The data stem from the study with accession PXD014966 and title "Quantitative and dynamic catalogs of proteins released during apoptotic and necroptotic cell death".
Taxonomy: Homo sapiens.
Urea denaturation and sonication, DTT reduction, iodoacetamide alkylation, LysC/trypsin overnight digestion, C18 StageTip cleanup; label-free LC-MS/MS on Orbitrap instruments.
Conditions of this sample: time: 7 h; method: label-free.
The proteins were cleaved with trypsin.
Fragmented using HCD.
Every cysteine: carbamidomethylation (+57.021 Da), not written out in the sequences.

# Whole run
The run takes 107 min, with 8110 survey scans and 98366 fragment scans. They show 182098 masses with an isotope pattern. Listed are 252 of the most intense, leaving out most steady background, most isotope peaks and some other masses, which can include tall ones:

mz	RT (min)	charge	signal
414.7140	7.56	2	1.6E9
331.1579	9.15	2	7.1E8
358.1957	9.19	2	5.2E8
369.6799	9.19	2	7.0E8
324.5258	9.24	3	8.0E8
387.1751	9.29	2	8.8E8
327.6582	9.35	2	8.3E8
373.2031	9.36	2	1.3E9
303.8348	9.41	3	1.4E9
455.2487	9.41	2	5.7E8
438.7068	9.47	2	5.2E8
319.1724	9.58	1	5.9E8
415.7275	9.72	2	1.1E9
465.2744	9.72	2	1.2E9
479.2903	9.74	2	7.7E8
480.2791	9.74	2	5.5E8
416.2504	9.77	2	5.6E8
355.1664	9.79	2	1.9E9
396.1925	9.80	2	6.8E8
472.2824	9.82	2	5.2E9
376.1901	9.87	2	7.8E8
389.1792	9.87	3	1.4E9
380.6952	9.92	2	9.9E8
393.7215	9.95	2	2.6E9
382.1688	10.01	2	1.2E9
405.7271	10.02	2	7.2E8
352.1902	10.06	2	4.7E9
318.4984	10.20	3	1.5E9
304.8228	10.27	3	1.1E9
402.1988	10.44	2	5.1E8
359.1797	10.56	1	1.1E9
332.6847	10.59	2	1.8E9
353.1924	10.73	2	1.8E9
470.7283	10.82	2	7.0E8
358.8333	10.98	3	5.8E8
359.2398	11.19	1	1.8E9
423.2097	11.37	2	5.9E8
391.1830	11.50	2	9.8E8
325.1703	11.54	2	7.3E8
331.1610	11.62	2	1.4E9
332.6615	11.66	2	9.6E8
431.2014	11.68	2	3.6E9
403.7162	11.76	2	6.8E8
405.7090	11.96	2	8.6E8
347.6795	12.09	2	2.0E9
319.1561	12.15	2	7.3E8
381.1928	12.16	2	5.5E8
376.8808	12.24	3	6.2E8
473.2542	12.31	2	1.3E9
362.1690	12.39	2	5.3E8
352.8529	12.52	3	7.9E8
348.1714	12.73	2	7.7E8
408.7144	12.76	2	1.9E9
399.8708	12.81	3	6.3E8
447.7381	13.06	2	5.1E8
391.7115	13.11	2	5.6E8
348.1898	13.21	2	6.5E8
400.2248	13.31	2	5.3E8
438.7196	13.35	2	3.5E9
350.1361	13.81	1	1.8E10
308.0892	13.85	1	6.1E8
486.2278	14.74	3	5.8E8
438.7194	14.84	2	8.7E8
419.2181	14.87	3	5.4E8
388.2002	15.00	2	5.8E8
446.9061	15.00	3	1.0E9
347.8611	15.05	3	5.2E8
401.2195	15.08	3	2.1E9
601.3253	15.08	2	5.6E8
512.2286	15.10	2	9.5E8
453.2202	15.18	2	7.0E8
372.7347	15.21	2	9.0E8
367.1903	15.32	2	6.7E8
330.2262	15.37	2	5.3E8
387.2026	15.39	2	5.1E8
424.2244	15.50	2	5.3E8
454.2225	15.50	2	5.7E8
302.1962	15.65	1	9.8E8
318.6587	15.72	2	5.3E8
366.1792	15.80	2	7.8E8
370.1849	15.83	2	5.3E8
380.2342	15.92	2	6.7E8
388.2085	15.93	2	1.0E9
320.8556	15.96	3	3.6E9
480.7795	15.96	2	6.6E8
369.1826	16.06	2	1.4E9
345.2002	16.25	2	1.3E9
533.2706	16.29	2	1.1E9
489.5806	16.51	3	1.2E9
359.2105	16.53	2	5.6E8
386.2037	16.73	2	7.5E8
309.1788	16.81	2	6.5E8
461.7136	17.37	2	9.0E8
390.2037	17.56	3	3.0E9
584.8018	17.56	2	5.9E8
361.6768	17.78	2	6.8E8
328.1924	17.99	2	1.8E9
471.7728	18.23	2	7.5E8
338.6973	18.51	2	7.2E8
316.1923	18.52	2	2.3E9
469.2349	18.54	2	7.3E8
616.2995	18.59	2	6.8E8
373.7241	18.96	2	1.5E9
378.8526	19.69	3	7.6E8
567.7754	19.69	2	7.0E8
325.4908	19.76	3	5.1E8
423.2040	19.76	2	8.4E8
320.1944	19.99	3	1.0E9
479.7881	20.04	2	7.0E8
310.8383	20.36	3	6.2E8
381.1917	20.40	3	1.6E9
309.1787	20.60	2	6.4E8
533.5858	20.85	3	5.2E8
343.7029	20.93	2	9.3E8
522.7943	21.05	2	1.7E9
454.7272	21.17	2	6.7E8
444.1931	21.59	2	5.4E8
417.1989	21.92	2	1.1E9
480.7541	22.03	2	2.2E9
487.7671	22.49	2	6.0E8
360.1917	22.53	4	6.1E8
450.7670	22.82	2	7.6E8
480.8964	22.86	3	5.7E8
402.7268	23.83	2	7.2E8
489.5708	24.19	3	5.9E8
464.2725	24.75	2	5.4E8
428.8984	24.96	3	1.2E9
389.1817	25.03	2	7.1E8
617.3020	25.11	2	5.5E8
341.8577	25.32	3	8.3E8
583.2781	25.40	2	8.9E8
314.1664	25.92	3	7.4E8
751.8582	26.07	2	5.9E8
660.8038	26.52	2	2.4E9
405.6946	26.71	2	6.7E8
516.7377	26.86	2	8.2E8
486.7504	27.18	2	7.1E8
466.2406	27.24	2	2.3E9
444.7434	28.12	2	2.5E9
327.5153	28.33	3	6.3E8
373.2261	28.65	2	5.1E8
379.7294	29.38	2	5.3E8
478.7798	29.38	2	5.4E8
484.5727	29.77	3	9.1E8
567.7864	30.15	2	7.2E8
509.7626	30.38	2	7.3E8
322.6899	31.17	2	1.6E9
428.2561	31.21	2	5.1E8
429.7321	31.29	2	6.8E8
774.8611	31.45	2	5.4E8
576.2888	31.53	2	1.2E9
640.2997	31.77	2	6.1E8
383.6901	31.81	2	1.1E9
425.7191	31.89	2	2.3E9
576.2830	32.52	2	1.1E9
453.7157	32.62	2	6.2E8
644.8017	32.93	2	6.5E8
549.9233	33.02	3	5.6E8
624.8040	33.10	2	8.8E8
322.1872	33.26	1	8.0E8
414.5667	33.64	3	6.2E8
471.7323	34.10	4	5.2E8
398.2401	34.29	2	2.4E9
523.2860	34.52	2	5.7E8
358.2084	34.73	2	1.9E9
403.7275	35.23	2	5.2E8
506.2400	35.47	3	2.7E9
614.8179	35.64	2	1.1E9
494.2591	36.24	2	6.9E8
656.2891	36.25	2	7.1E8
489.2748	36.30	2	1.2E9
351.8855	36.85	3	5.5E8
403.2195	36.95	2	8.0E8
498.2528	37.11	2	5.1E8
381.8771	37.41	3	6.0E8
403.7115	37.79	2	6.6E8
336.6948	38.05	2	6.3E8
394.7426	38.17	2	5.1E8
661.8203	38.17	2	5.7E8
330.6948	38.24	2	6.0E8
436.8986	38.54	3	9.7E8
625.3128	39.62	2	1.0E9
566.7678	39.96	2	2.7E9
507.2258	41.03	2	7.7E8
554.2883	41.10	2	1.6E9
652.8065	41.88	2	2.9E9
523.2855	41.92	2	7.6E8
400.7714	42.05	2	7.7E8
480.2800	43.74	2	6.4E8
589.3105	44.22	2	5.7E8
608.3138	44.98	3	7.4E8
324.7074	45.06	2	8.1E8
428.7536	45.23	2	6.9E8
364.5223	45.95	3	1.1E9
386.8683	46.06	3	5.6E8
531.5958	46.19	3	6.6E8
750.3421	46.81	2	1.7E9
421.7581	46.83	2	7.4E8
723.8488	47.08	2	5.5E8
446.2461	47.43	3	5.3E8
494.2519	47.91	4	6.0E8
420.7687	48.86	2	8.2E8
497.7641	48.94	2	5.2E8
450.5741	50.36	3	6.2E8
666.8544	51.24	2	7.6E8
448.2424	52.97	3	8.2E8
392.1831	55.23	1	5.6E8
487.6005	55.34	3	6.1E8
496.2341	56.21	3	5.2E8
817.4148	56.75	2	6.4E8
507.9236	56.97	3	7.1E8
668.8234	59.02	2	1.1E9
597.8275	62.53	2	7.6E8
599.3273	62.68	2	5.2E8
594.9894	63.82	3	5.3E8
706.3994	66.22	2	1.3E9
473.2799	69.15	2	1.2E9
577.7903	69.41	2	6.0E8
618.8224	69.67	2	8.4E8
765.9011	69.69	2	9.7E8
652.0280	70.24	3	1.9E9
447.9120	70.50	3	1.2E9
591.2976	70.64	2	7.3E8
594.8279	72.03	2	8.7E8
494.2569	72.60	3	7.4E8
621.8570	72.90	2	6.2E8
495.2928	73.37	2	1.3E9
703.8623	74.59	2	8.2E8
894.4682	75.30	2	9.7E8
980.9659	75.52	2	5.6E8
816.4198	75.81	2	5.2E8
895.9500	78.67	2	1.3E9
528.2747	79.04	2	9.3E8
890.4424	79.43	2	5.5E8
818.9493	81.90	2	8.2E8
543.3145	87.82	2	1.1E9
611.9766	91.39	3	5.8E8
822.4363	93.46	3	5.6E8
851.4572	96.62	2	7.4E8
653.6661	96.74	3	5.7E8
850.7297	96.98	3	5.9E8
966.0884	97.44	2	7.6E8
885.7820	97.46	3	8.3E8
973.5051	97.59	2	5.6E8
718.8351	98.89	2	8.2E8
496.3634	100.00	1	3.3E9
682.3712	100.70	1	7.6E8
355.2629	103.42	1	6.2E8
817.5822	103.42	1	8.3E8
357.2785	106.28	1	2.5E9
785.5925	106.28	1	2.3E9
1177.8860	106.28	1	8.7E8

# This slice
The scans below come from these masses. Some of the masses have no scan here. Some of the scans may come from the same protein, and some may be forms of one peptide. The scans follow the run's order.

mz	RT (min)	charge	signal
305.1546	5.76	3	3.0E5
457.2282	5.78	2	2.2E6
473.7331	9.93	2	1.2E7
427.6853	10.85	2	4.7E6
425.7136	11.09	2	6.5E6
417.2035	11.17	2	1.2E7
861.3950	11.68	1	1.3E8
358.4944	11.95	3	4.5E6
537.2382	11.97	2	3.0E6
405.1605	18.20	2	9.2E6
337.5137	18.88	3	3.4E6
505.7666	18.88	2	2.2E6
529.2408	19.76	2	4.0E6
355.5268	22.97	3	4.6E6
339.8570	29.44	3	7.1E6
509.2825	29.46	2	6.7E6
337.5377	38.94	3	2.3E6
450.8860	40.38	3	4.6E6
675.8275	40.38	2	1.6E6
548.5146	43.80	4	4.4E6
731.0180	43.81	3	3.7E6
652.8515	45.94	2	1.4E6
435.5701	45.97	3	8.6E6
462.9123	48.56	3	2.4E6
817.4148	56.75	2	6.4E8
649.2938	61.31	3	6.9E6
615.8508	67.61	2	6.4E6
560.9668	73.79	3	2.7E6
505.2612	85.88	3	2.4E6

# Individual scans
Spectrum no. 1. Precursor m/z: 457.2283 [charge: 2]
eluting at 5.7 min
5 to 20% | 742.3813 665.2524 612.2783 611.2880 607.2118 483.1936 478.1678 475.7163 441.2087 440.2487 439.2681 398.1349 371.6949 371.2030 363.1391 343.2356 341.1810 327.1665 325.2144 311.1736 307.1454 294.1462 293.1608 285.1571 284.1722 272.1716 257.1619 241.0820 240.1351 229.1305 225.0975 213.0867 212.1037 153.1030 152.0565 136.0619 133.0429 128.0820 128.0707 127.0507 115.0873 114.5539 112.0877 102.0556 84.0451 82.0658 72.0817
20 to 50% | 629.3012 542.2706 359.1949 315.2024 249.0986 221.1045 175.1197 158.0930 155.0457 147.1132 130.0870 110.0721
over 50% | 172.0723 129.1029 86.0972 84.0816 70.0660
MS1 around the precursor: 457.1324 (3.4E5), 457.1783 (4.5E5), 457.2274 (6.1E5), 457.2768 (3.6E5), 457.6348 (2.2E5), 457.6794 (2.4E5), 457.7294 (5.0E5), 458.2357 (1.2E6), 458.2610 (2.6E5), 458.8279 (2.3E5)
Labelled peaks: 84.0816 -> Imm-K-NH3 | 172.0723 -> b2 | 86.0972 -> Imm-L/I | 129.1029 -> y1-H2O | 629.3012 -> y6 | 147.1132 -> y1 | 110.0721 -> Imm-H | 542.2706 -> y5 | 130.0870 -> y1-NH3 | 155.0457 -> b2-NH3 | 284.1722 -> y2 | 742.3813 -> y7 | 371.6949 -> y7++ | 371.2030 -> y3 | 285.1571 -> b3 | 611.2880 -> y6-H2O | 612.2783 -> b7-H2O | 257.1619 -> a3
Candidate sequences: {"GNLSGNSHK": "high, 99%"}
Source protein: Arginine/serine-rich protein PNISR (PNISR, Q8TF01)

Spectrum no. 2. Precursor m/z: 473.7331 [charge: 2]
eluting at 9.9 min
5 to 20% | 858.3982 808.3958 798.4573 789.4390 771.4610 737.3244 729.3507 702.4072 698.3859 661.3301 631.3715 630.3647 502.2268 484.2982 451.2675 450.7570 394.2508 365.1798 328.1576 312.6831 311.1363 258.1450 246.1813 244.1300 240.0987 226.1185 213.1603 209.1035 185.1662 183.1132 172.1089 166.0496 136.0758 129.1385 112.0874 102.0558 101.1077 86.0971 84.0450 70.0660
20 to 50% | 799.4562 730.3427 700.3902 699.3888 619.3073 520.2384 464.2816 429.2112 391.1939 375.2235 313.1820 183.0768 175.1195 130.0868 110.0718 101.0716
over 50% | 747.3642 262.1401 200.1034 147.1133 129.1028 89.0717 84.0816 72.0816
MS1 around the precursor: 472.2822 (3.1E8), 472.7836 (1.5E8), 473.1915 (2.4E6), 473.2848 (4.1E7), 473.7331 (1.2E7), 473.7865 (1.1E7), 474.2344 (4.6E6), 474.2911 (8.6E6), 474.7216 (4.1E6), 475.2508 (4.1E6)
Labelled peaks: 72.0816 -> Imm-V | 747.3642 -> y6 | 200.1034 -> b2 | 183.0768 -> b2-NH3 | 619.3073 -> y5 | 175.1195 -> y1 | 520.2384 -> y4 | 101.0716 -> Imm-Q | 391.1939 -> y3 | 429.2112 -> y7-H2O++ | 730.3427 -> y6-NH3 | 365.1798 -> y6-H2O++ | 84.0450 -> Imm-E-H2O | 729.3507 -> y6-H2O | 112.0874 -> Imm-R-NH3 | 858.3982 -> y7-NH3 | 102.0558 -> Imm-E | 502.2268 -> y4-H2O | 311.1363 -> b3-NH3 | 172.1089 -> a2
Candidate sequences: {"AQQVESER": "high, 99%"}
Source protein: Protein CIP2A (CIP2A, Q8TCG1)

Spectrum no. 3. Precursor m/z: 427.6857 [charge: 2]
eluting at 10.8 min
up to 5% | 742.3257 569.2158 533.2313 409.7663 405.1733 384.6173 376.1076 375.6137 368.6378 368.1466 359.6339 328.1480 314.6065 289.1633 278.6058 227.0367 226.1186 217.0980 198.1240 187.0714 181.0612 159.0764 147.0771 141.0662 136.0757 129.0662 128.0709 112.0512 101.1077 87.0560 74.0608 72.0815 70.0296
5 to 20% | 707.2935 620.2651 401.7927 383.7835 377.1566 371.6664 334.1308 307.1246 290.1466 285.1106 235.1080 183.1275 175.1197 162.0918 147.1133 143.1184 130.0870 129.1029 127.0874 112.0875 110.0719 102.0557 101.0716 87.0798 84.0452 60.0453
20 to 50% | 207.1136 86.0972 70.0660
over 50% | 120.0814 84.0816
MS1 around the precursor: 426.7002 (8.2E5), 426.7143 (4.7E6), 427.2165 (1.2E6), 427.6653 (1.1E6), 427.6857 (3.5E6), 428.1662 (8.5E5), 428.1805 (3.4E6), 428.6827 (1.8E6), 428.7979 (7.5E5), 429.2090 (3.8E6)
Labelled peaks: 120.0814 -> Imm-F | 207.1136 -> a2 | 620.2651 -> y5 | 175.1197 -> y1 | 290.1466 -> y2 | 112.0875 -> Imm-R-NH3 | 707.2935 -> y6 | 84.0452 -> Imm-Q-NH3 | 235.1080 -> b2 | 101.0716 -> Imm-Q | 60.0453 -> Imm-S | 405.1733 -> y3 | 217.0980 -> b2-H2O | 533.2313 -> y4
Candidate sequences: {"FSSQDDR": "high, 99%"}
Source protein: Arginine/serine-rich protein PNISR (PNISR, Q8TF01)

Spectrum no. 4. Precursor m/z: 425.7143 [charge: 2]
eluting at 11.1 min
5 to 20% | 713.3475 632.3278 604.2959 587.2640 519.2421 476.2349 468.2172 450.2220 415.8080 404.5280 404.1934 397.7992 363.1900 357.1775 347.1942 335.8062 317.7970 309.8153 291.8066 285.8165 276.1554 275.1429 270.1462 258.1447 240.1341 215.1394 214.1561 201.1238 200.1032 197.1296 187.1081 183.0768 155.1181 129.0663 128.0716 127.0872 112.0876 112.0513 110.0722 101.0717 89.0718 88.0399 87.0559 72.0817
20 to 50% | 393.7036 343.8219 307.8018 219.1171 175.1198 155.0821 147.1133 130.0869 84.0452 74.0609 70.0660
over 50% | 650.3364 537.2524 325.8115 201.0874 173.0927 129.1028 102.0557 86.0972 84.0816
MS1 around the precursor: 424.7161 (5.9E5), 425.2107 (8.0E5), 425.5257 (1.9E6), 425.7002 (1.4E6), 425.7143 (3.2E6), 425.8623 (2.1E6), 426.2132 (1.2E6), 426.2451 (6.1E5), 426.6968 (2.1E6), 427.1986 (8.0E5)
Labelled peaks: 173.0927 -> a2 | 86.0972 -> Imm-L/I | 201.0874 -> b2 | 84.0816 -> Imm-K-NH3 | 537.2524 -> y5 | 650.3364 -> y6 | 129.1028 -> y1-H2O | 102.0557 -> Imm-E | 147.1133 -> y1 | 130.0869 -> y1-NH3 | 84.0452 -> Imm-E-H2O | 450.2220 -> y4 | 258.1447 -> y2-H2O | 276.1554 -> y2 | 363.1900 -> y3 | 183.0768 -> b2-H2O | 519.2421 -> y5-H2O | 632.3278 -> y6-H2O
Candidate sequences: {"AEISSSEK": "fairly high, 90%"}
Source protein: E3 ubiquitin-protein ligase UBR5 (UBR5, O95071)

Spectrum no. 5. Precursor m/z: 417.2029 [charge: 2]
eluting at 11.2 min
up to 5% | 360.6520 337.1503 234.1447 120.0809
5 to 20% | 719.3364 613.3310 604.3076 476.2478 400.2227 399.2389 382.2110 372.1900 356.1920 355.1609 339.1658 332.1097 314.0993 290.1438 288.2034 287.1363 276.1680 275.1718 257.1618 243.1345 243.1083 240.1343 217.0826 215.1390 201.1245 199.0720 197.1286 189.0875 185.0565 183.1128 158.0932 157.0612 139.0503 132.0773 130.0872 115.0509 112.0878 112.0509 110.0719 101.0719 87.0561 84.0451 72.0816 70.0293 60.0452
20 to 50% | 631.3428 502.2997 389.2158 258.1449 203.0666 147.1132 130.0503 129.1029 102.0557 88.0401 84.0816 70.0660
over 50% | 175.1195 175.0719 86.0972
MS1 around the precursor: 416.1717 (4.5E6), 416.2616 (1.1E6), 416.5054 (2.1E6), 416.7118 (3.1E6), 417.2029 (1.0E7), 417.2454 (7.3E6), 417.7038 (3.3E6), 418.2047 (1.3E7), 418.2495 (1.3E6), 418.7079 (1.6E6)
Labelled peaks: 86.0972 -> Imm-L/I | 175.0719 -> a2 | 88.0401 -> a1 | 502.2997 -> y4 | 84.0816 -> Imm-K-NH3 | 102.0557 -> Imm-E | 389.2158 -> y3 | 129.1029 -> y1-H2O | 203.0666 -> b2 | 258.1449 -> y2-NH3 | 631.3428 -> y5 | 147.1132 -> y1 | 314.0993 -> b3-H2O | 84.0451 -> Imm-E-H2O | 185.0565 -> b2-H2O | 101.0719 -> Imm-Q | 372.1900 -> y3-NH3 | 275.1718 -> y2 | 243.1345 -> internal EL | 199.0720 -> internal SE-H2O | 130.0872 -> y1-NH3 | 215.1390 -> internal EL-CO | 189.0875 -> internal SE-CO | 613.3310 -> y5-H2O | 257.1618 -> y2-H2O | 217.0826 -> internal SE | 87.0561 -> Imm-N | 60.0452 -> Imm-S | 243.1083 -> internal NQ | 356.1920 -> internal LNQ | 332.1097 -> b3
Candidate sequences: {"DSELNQK": "high, 99%"}
Source protein: Structural maintenance of chromosomes protein 1A (SMC1A, Q14683)

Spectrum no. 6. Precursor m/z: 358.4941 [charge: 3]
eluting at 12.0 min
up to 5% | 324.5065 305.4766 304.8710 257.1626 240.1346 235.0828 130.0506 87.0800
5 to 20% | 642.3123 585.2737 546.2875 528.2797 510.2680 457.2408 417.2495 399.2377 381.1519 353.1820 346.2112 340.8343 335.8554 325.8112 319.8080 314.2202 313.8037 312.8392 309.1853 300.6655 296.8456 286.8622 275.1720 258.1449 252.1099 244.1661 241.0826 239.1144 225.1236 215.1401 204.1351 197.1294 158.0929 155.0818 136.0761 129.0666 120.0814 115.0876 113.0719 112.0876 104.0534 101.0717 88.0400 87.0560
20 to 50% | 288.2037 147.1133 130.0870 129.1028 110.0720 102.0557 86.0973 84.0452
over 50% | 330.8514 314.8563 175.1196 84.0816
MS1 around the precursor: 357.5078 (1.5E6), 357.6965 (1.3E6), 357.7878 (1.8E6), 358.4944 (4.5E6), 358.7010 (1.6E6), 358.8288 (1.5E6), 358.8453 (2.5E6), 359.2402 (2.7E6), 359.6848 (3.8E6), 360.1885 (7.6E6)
Labelled peaks: 175.1196 -> y1 | 86.0973 -> Imm-L/I | 84.0452 -> Imm-E-H2O | 102.0557 -> Imm-E | 288.2037 -> y2 | 110.0720 -> Imm-H | 381.1519 -> b3 | 104.0534 -> Imm-M | 112.0876 -> Imm-R-NH3 | 252.1099 -> b2 | 158.0929 -> y1-NH3 | 87.0560 -> a1 | 417.2495 -> y3 | 399.2377 -> y3-H2O | 528.2797 -> y4-H2O | 546.2875 -> y4 | 235.0828 -> b2-NH3
Candidate sequences: {"NHEM[+15.9949]EEIR": "high, 99%"}
Source protein: Structural maintenance of chromosomes protein 1A (SMC1A, Q14683)

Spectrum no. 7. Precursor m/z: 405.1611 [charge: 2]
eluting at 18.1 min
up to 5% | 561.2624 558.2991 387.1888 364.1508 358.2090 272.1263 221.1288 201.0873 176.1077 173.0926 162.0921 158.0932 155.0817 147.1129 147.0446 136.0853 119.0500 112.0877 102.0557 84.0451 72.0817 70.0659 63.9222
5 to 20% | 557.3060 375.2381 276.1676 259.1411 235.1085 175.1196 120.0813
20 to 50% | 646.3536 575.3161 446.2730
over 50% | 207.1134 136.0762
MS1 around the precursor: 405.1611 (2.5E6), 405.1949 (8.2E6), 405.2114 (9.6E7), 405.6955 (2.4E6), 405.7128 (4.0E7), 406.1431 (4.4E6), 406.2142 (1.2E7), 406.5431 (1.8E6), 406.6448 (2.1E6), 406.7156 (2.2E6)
Labelled peaks: none
Candidate sequences: not identified

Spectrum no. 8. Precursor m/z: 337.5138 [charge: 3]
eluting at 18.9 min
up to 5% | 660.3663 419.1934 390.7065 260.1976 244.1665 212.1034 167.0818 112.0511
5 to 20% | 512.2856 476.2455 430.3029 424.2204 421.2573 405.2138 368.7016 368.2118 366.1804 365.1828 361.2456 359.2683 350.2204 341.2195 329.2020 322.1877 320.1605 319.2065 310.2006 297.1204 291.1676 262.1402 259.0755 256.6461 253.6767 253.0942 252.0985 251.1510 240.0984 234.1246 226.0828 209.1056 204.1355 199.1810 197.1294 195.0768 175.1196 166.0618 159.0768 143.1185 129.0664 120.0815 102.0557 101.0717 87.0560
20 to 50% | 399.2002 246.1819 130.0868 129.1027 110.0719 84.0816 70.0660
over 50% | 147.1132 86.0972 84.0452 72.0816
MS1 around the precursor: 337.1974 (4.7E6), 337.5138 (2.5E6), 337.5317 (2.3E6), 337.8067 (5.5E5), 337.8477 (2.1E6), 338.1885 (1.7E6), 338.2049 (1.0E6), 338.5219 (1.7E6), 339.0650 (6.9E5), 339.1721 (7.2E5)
Labelled peaks: 86.0972 -> Imm-L/I | 84.0452 -> Imm-E-H2O | 147.1132 -> y1 | 129.1027 -> y1-H2O | 84.0816 -> Imm-K-NH3 | 130.0868 -> y1-NH3 | 110.0719 -> Imm-H | 399.2002 -> y3 | 102.0557 -> a1 | 240.0984 -> b2-H2O | 262.1402 -> y2 | 368.7016 -> y6-NH3++ | 101.0717 -> Imm-Q | 512.2856 -> y4 | 256.6461 -> y4++ | 366.1804 -> internal LHD | 368.2118 -> y6-H2O++
Candidate sequences: {"EQQLLHDK": "fairly high, 95%"}
Source protein: Arginine/serine-rich protein PNISR (PNISR, Q8TF01)

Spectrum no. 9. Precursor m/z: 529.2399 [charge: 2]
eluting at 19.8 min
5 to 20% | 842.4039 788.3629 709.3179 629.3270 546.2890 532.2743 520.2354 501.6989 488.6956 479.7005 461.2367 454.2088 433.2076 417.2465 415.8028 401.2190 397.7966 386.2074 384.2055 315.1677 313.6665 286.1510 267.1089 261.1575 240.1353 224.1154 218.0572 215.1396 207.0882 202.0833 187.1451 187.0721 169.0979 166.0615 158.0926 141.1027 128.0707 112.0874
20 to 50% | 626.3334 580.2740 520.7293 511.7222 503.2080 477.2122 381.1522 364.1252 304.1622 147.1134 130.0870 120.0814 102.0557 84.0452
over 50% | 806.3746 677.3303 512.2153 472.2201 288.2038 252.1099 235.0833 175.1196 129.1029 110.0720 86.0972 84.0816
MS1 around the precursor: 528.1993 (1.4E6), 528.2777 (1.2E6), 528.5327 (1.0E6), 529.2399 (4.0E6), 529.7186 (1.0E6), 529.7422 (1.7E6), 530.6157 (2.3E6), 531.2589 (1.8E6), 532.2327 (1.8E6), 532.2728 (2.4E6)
Compared with scan 6, the neutral mass is about 16.00 Da lighter. The peaks in common include that scan's b2, b3, y1, y2, y3 and y4.
Labelled peaks: 252.1099 -> b2 | 235.0833 -> b2-NH3 | 806.3746 -> y6 | 110.0720 -> Imm-H | 175.1196 -> y1 | 288.2038 -> y2 | 677.3303 -> y5 | 86.0972 -> Imm-L/I | 472.2201 -> y7++ | 520.7293 -> precursor-NH3++ | 102.0557 -> Imm-E | 84.0452 -> Imm-E-H2O | 381.1522 -> b3 | 364.1252 -> b3-NH3 | 546.2890 -> y4 | 788.3629 -> y6-H2O | 267.1089 -> internal HE | 158.0926 -> y1-NH3 | 224.1154 -> a2 | 112.0874 -> Imm-R-NH3 | 520.2354 -> precursor-H2O++ | 417.2465 -> y3
Candidate sequences: {"NHEMEEIR": "high, 99%"}
Source protein: Structural maintenance of chromosomes protein 1A (SMC1A, Q14683)

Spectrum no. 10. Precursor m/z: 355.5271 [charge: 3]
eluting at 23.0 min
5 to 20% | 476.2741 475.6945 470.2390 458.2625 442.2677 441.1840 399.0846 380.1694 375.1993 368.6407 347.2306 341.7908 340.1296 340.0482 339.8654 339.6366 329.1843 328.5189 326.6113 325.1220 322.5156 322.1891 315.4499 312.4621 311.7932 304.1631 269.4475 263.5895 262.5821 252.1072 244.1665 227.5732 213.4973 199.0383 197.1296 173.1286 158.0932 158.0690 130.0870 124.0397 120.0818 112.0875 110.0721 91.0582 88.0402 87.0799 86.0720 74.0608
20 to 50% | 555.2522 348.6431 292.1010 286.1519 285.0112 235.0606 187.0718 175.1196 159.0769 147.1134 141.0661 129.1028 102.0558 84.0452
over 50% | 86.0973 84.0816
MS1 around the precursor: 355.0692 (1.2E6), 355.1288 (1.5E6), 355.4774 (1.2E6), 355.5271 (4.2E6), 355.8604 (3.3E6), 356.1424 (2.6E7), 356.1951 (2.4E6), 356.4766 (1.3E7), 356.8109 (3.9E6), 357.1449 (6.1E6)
Labelled peaks: 86.0973 -> Imm-L/I | 84.0816 -> Imm-K-NH3 | 84.0452 -> Imm-E-H2O | 129.1028 -> y1-H2O | 102.0558 -> Imm-E | 147.1134 -> y1 | 286.1519 -> b5-H2O++ | 442.2677 -> b4 | 130.0870 -> y1-NH3 | 458.2625 -> y4-H2O | 476.2741 -> y4 | 74.0608 -> y1++ | 329.1843 -> b3 | 347.2306 -> y3
Candidate sequences: {"KAEIM[+15.9949]ESIK": "high, 98%"}
Source protein: Structural maintenance of chromosomes protein 1A (SMC1A, Q14683)

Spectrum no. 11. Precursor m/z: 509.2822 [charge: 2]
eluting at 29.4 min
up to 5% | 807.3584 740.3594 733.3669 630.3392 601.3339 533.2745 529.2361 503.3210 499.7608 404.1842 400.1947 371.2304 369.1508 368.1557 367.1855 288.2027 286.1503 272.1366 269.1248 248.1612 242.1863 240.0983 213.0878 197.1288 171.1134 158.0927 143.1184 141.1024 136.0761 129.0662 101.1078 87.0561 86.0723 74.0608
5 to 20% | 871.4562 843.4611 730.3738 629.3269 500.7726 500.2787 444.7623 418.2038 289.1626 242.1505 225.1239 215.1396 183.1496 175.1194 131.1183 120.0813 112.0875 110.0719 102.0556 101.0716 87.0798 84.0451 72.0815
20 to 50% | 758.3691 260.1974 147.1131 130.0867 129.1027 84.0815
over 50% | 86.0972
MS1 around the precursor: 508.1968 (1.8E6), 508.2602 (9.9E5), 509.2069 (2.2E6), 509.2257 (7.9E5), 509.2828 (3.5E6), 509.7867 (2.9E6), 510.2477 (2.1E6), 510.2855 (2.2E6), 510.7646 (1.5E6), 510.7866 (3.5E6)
Labelled peaks: 86.0972 -> Imm-L/I | 147.1131 -> y1 | 758.3691 -> b6 | 129.1027 -> y1-H2O | 130.0867 -> y1-NH3 | 84.0815 -> Imm-K-NH3 | 260.1974 -> y2 | 102.0556 -> a1 | 629.3269 -> b5 | 84.0451 -> Imm-E-H2O | 500.2787 -> b4 | 500.7726 -> precursor-NH3++ | 871.4562 -> b7 | 730.3738 -> a6 | 444.7623 -> y7++ | 843.4611 -> a7 | 112.0875 -> Imm-R-NH3 | 215.1396 -> internal LT | 242.1863 -> y2-H2O | 371.2304 -> y3-H2O | 269.1248 -> b2-NH3 | 197.1288 -> internal LT-H2O | 286.1503 -> b2 | 101.1078 -> Imm-K | 740.3594 -> b6-H2O | 601.3339 -> a5 | 74.0608 -> Imm-T
Candidate sequences: {"ERLTEELK": "high, 99%"}
Source protein: Structural maintenance of chromosomes protein 1A (SMC1A, Q14683)

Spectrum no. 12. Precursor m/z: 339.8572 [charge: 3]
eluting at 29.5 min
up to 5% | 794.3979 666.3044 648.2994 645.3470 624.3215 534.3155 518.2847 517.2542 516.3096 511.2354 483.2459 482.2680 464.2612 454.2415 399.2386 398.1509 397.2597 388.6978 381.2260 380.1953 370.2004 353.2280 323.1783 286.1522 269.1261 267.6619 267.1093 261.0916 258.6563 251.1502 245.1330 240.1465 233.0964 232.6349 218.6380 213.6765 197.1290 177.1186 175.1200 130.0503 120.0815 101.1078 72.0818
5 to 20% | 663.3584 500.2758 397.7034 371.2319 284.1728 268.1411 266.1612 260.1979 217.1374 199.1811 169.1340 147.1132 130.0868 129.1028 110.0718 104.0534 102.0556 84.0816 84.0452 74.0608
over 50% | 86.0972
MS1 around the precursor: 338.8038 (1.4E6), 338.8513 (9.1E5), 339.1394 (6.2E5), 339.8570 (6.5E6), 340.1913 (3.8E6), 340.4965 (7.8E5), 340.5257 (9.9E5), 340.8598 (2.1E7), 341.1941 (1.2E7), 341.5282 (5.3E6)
The same neutral mass as scan 11, at another charge and at about the same time. Recurring here: scan 11's b2, y1 and y2.
Labelled peaks: 86.0972 -> Imm-L/I | 84.0816 -> Imm-K-NH3 | 147.1132 -> y1 | 129.1028 -> y1-H2O | 268.1411 -> b2-H2O | 84.0452 -> Imm-E-H2O | 130.0868 -> y1-NH3 | 74.0608 -> y1++ | 102.0556 -> a1 | 371.2319 -> y3-H2O | 260.1979 -> y2 | 500.2758 -> y4-H2O | 381.2260 -> b3-H2O | 286.1522 -> b2 | 482.2680 -> b4-H2O | 518.2847 -> y4 | 399.2386 -> b3 | 269.1261 -> b2-NH3 | 101.1078 -> Imm-K
Candidate sequences: {"ERLTEELK": "high, 99%"}
Source protein: Structural maintenance of chromosomes protein 1A (SMC1A, Q14683)

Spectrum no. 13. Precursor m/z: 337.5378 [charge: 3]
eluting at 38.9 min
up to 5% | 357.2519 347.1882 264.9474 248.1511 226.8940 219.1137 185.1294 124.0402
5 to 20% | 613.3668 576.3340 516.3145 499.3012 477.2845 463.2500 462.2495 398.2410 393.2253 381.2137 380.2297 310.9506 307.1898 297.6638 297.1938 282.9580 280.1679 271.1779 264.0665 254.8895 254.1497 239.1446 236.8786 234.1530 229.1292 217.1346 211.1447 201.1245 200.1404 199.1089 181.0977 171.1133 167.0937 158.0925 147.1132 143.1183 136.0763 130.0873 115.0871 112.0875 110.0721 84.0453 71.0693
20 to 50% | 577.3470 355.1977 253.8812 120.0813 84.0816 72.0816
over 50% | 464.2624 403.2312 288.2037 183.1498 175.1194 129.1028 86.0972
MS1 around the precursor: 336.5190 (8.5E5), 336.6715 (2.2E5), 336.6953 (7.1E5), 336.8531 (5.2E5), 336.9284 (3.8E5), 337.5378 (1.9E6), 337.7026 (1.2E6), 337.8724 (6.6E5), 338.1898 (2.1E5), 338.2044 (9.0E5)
Labelled peaks: 288.2037 -> y2 | 86.0972 -> Imm-L/I | 175.1194 -> y1 | 403.2312 -> y3 | 84.0816 -> Imm-K-NH3 | 398.2410 -> b4 | 381.2137 -> b4-NH3 | 158.0925 -> y1-NH3 | 516.3145 -> y4 | 297.1938 -> b3 | 613.3668 -> y5 | 239.1446 -> b5-H2O++ | 307.1898 -> y5++ | 280.1679 -> b3-NH3 | 380.2297 -> b4-H2O | 200.1404 -> b2 | 271.1779 -> y2-NH3 | 477.2845 -> b5-H2O | 112.0875 -> Imm-R-NH3 | 248.1511 -> b5++
Candidate sequences: {"AKPTPLDLR": "high, 98%"}
Source protein: GRB2-associated-binding protein 2 (GAB2, Q9UQC2)

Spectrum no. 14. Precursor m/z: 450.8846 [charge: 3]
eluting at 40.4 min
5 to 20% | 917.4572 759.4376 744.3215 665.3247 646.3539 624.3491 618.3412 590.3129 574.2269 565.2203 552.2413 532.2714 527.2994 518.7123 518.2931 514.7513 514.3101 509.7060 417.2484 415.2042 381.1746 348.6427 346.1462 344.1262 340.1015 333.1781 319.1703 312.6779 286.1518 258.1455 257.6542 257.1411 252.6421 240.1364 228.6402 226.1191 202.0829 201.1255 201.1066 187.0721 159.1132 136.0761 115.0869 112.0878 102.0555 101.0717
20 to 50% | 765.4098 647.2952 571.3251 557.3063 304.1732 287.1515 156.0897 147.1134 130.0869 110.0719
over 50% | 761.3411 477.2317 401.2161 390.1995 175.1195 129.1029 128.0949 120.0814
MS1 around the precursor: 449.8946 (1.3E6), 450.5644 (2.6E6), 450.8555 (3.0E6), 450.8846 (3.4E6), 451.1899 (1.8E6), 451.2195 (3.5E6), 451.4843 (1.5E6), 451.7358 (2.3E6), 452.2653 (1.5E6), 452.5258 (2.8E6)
Labelled peaks: 477.2317 -> y5 | 761.3411 -> b6 | 129.1029 -> y1-H2O | 390.1995 -> y4 | 120.0814 -> Imm-F | 647.2952 -> b5 | 287.1515 -> b2-NH3 | 147.1134 -> y1 | 130.0869 -> y1-NH3 | 102.0555 -> Imm-E | 532.2714 -> b4 | 258.1455 -> y2-H2O | 333.1781 -> y3 | 112.0878 -> Imm-R-NH3 | 590.3129 -> y6 | 344.1262 -> internal PMD | 202.0829 -> internal SGG | 381.1746 -> b6++ | 744.3215 -> b6-NH3
Candidate sequences: {"FRPMDNLSGGEK": "fairly high, 90%"}
Source protein: Structural maintenance of chromosomes protein 1A (SMC1A, Q14683)

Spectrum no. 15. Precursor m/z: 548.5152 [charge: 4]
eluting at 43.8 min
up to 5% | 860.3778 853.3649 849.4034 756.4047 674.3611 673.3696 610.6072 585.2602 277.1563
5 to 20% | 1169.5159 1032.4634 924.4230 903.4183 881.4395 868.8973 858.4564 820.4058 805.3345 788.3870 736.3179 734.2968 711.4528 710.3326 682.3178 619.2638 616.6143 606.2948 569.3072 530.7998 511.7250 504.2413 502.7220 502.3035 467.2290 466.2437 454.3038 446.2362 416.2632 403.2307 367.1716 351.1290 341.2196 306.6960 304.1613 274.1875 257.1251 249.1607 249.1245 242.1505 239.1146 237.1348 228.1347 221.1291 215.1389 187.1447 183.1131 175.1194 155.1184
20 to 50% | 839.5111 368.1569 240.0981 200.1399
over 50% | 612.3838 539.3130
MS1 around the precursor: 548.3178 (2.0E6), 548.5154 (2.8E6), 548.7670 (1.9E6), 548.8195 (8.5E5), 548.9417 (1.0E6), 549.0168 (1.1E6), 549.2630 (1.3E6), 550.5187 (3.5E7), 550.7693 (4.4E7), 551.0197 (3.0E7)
Labelled peaks: 368.1569 -> internal TEH | 200.1399 -> a2 | 175.1194 -> y1 | 868.8973 -> y15++ | 228.1347 -> b2 | 274.1875 -> y2 | 502.3035 -> y4 | 403.2307 -> y3 | 1169.5159 -> y10 | 788.3870 -> y7 | 924.4230 -> y16-NH3++ | 1032.4634 -> y9 | 903.4183 -> y8 | 710.3326 -> y12++ | 860.3778 -> y15-NH3++ | 585.2602 -> y10++
Candidate sequences: {"NIVQSTEHLHEDNGDVEVR": "high, 99%"}
Source protein: ATPase family AAA domain-containing protein 2 (ATAD2, Q6PL18)
Likely interfering peptide: IQVLQQQADDAEER (3+), giving 242.1505 -> b2 | 304.1613 -> y2 | 341.2196 -> b3 | 454.3038 -> b4 | 504.2413 -> y4 | 734.2968 -> y6 | 805.3345 -> y7

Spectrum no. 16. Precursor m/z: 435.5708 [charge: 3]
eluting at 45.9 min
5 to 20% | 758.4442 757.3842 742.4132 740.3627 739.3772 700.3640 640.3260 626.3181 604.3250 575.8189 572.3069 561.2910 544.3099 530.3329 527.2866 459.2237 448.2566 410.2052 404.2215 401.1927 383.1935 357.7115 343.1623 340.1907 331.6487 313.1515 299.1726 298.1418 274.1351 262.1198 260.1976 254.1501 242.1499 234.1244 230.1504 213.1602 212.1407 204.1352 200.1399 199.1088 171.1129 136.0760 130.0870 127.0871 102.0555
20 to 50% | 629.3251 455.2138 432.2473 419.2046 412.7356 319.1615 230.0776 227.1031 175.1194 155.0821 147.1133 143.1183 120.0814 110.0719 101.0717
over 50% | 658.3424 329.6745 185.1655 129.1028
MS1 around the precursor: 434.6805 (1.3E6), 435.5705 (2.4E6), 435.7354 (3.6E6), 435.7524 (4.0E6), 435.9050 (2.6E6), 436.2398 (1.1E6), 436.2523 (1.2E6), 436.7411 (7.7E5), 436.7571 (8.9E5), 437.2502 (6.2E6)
Labelled peaks: 129.1028 -> y1-H2O | 110.0719 -> Imm-H | 101.0717 -> Imm-Q | 147.1133 -> y1 | 155.0821 -> b2 | 127.0871 -> a2 | 230.1504 -> y4++ | 130.0870 -> y1-NH3 | 604.3250 -> y12++ | 331.6487 -> b7++ | 758.4442 -> y7 | 260.1976 -> y2 | 527.2866 -> y10++ | 530.3329 -> y5 | 459.2237 -> b10++ | 575.8189 -> y11++ | 448.2566 -> y8++ | 410.2052 -> b5 | 234.1244 -> b3-H2O | 274.1351 -> b6++ | 313.1515 -> internal GPSA
Candidate sequences: {"PGPSAHDLAAQLK": "high, 99%"}
Source protein: E3 ubiquitin-protein ligase UBR5 (UBR5, O95071)

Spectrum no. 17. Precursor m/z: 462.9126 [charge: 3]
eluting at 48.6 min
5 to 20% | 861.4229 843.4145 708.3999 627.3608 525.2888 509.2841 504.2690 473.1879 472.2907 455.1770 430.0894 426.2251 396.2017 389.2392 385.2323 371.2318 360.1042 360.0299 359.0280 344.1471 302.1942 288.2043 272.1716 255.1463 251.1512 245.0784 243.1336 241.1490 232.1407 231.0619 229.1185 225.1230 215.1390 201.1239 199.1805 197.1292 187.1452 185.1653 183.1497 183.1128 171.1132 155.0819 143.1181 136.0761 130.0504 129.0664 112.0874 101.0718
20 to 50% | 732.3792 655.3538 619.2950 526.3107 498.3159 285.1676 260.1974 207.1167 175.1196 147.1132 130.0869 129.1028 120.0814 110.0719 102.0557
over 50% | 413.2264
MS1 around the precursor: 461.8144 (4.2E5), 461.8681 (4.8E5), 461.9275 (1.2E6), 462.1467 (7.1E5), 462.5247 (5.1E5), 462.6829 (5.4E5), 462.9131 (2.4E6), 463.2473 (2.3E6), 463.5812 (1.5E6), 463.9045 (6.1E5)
Labelled peaks: 413.2264 -> b3 | 129.1028 -> y1-H2O | 732.3792 -> y6 | 526.3107 -> b4 | 102.0557 -> Imm-E | 619.2950 -> y5 | 147.1132 -> y1 | 655.3538 -> b5 | 285.1676 -> b2 | 498.3159 -> a4 | 260.1974 -> y2 | 207.1167 -> b3++ | 130.0869 -> y1-NH3 | 504.2690 -> y4 | 360.1042 -> internal DDE | 385.2323 -> a3 | 101.0718 -> Imm-Q | 861.4229 -> y7 | 473.1879 -> internal ELDD | 843.4145 -> y7-H2O | 245.0784 -> internal DE | 627.3608 -> a5 | 215.1390 -> internal LE-CO | 112.0874 -> Imm-R-NH3 | 371.2318 -> y3-H2O | 231.0619 -> internal DD | 389.2392 -> y3 | 201.1239 -> internal LD-CO | 396.2017 -> b3-NH3 | 243.1336 -> internal LE | 229.1185 -> internal LD | 344.1471 -> internal LDD | 509.2841 -> b4-NH3 | 255.1463 -> b4-NH3++ | 225.1230 -> internal LE-H2O
Candidate sequences: {"RQQLELDDELK": "high, 99%"}
Source protein: Beclin-1 (BECN1, Q14457)

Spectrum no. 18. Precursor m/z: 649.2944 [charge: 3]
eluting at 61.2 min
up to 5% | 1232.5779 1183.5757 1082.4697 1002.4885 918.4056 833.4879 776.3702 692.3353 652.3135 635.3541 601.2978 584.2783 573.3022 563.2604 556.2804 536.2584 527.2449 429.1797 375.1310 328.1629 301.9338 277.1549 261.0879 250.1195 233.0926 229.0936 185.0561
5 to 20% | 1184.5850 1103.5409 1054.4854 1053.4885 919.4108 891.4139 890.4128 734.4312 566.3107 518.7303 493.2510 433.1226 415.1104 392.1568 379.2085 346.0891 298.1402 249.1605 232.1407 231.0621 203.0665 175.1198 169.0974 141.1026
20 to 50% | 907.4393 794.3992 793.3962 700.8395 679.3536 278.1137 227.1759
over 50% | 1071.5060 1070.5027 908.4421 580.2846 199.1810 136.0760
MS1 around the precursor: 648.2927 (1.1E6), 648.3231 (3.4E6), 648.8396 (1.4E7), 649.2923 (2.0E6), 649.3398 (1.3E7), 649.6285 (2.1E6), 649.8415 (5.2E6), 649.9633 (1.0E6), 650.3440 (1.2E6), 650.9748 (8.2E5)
Labelled peaks: 700.8395 -> y12++ | 566.3107 -> y4 | 175.1198 -> y1 | 415.1104 -> b4-H2O | 231.0621 -> b2 | 1103.5409 -> y9 | 203.0665 -> a2 | 433.1226 -> b4 | 346.0891 -> b3 | 1002.4885 -> y8 | 692.3353 -> y12-NH3++ | 652.3135 -> y11++ | 1232.5779 -> y10
Candidate sequences: {"DDDSLPAETGQNHPFFR": "fairly high, 90%"}
Source protein: E3 ubiquitin-protein ligase UBR5 (UBR5, O95071)
Likely interfering peptide: LLYNNVSNFGR (2+), giving 227.1759 -> b2 | 232.1407 -> y2 | 379.2085 -> y3 | 493.2510 -> y4 | 580.2846 -> y5 | 679.3536 -> y6 | 793.3962 -> y7 | 907.4393 -> y8 | 1070.5027 -> y9

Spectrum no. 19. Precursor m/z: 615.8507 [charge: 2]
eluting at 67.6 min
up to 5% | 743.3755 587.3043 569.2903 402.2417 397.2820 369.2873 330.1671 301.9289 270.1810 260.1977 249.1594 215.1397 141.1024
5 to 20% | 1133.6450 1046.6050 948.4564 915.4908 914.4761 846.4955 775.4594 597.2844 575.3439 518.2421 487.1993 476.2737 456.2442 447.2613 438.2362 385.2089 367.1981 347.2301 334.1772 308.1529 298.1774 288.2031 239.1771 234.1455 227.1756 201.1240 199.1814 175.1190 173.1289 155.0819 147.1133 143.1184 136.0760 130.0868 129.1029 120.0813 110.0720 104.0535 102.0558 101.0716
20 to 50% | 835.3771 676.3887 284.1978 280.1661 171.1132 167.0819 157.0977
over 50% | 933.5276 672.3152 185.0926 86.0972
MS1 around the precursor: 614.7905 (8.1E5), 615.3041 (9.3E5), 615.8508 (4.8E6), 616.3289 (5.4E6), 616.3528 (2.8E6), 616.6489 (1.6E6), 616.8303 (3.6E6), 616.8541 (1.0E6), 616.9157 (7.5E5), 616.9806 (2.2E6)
Labelled peaks: 86.0972 -> Imm-L/I | 185.0926 -> b2 | 933.5276 -> y9 | 157.0977 -> a2 | 167.0819 -> b2-H2O | 171.1132 -> internal AV | 676.3887 -> y6 | 280.1661 -> b3-H2O | 129.1029 -> y1-H2O | 1046.6050 -> y10 | 775.4594 -> y7 | 1133.6450 -> y11 | 846.4955 -> y8 | 143.1184 -> internal AV-CO | 147.1133 -> y1 | 476.2737 -> y4 | 234.1455 -> y2 | 201.1240 -> internal SI | 298.1774 -> b3 | 347.2301 -> y3 | 385.2089 -> b4 | 173.1289 -> internal SI-CO | 130.0868 -> y1-NH3 | 438.2362 -> b5-H2O | 367.1981 -> b4-H2O | 575.3439 -> y5 | 456.2442 -> b5 | 102.0558 -> Imm-E | 270.1810 -> a3 | 330.1671 -> internal TVE
Candidate sequences: {"PSISAVTVELSK": "high, 99%"}
Source protein: COMM domain-containing protein 9 (COMMD9, Q9P000)

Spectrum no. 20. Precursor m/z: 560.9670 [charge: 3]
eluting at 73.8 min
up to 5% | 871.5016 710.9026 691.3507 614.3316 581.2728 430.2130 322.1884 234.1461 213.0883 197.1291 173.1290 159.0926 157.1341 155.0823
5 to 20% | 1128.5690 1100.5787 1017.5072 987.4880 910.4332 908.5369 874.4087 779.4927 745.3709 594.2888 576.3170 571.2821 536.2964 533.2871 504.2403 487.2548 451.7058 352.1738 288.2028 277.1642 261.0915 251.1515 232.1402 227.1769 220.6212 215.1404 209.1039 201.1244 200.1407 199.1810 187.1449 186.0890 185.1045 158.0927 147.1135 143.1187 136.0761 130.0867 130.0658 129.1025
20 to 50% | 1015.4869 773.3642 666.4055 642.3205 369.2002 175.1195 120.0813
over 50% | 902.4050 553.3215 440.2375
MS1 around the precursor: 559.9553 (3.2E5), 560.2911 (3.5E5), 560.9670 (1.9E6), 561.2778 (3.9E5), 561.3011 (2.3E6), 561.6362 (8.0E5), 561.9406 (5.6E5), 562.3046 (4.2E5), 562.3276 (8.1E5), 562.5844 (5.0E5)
Labelled peaks: 553.3215 -> y5 | 902.4050 -> b8 | 440.2375 -> y4 | 666.4055 -> y6 | 1015.4869 -> b9 | 642.3205 -> b6 | 773.3642 -> b7 | 175.1195 -> y1 | 369.2002 -> y3 | 779.4927 -> y7 | 1128.5690 -> b10 | 199.1810 -> internal LI-CO | 277.1642 -> y5++ | 571.2821 -> b5 | 874.4087 -> a8 | 232.1402 -> y2 | 987.4880 -> a9 | 908.5369 -> y8 | 158.0927 -> y1-NH3 | 451.7058 -> b8++ | 261.0915 -> internal ME | 220.6212 -> y4++ | 745.3709 -> b14-NH3++ | 185.1045 -> y3++ | 227.1769 -> internal LI | 352.1738 -> y3-NH3 | 1100.5787 -> a10 | 209.1039 -> internal AH | 536.2964 -> y5-NH3 | 322.1884 -> internal IAH
Candidate sequences: {"ARVDEAMELIIAHGR": "high, 99%"}
Source protein: E3 ubiquitin-protein ligase UBR5 (UBR5, O95071)

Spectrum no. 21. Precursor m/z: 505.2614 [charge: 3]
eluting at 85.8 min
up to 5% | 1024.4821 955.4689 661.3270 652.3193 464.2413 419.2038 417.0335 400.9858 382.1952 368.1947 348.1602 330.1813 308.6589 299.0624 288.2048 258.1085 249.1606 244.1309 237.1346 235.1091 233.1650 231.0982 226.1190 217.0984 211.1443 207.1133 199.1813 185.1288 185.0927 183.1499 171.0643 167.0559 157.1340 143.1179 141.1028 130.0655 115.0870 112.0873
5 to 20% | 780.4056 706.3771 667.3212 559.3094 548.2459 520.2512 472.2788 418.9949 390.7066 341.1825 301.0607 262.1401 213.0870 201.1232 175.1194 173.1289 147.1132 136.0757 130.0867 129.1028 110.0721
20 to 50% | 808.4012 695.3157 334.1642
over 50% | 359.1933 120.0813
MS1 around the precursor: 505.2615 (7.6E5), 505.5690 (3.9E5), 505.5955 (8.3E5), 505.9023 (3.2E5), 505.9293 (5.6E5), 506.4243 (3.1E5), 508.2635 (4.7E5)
Labelled peaks: 120.0813 -> Imm-F | 359.1933 -> y3 | 695.3157 -> b5 | 808.4012 -> b6 | 559.3094 -> y5 | 147.1132 -> y1 | 262.1401 -> y2 | 706.3771 -> y6 | 780.4056 -> a6 | 667.3212 -> a5 | 129.1028 -> y1-H2O | 548.2459 -> b4 | 130.0867 -> y1-NH3 | 213.0870 -> internal PD | 472.2788 -> y4 | 173.1289 -> internal SL-CO | 341.1825 -> y3-H2O | 520.2512 -> a4 | 201.1232 -> internal SL | 419.2038 -> b3 | 235.1091 -> a2 | 244.1309 -> y2-H2O | 185.0927 -> internal PD-CO | 183.1499 -> internal LP-CO | 955.4689 -> b7 | 1024.4821 -> b8-H2O | 348.1602 -> b5++ | 112.0873 -> Imm-R-NH3 | 211.1443 -> internal LP
Candidate sequences: {"FDREFLFSLPDK": "high, 99%"}
Source protein: ATPase family AAA domain-containing protein 2 (ATAD2, Q6PL18)

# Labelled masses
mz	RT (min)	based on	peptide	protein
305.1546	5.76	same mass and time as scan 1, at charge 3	GNLSGNSHK	PNISR
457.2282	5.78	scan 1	GNLSGNSHK	PNISR
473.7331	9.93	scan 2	AQQVESER	CIP2A
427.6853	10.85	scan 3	FSSQDDR	PNISR
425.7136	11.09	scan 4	AEISSSEK	UBR5
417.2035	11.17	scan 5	DSELNQK	SMC1A
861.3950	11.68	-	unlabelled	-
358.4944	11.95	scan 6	NHEM[+15.9949]EEIR	SMC1A
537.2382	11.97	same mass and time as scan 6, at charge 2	NHEM[+15.9949]EEIR	SMC1A
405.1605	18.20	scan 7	unlabelled	-
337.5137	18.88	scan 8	EQQLLHDK	PNISR
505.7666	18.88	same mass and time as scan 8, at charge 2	EQQLLHDK	PNISR
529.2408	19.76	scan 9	NHEMEEIR	SMC1A
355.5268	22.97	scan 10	KAEIM[+15.9949]ESIK	SMC1A
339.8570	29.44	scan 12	ERLTEELK	SMC1A
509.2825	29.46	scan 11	ERLTEELK	SMC1A
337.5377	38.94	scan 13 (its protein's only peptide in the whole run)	AKPTPLDLR	GAB2 (rests on one peptide)
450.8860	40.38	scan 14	FRPMDNLSGGEK	SMC1A
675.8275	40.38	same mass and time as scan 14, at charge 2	FRPMDNLSGGEK	SMC1A
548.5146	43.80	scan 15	NIVQSTEHLHEDNGDVEVR	ATAD2
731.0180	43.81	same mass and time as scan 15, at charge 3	NIVQSTEHLHEDNGDVEVR	ATAD2
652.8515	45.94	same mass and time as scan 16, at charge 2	PGPSAHDLAAQLK	UBR5
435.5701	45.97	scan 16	PGPSAHDLAAQLK	UBR5
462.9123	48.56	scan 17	RQQLELDDELK	BECN1
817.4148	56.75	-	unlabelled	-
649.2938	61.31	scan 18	DDDSLPAETGQNHPFFR	UBR5
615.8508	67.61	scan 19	PSISAVTVELSK	COMMD9
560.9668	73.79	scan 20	ARVDEAMELIIAHGR	UBR5
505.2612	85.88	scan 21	FDREFLFSLPDK	ATAD2

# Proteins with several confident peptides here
- Scans 1, 3 and 8: 3 peptides of Arginine/serine-rich protein PNISR (PNISR, Q8TF01). These scans cover residues 432-439, 647-655 and 704-710 of its 805 residues.
- Scans 4, 16, 18 and 20: 4 peptides of E3 ubiquitin-protein ligase UBR5 (UBR5, O95071). These scans cover residues 1142-1149, 2008-2024, 2137-2149 and 2440-2454 of its 2799 residues.
- Scans 5, 6, 9, 10, 11, 12 and 14: 5 peptides of Structural maintenance of chromosomes protein 1A (SMC1A, Q14683). These scans cover residues 288-294, 500-508, 679-686, 888-895 and 1122-1133 of its 1233 residues.
- Scans 15 and 21: 2 peptides of ATPase family AAA domain-containing protein 2 (ATAD2, Q6PL18). These scans cover residues 137-155 and 590-601 of its 1390 residues.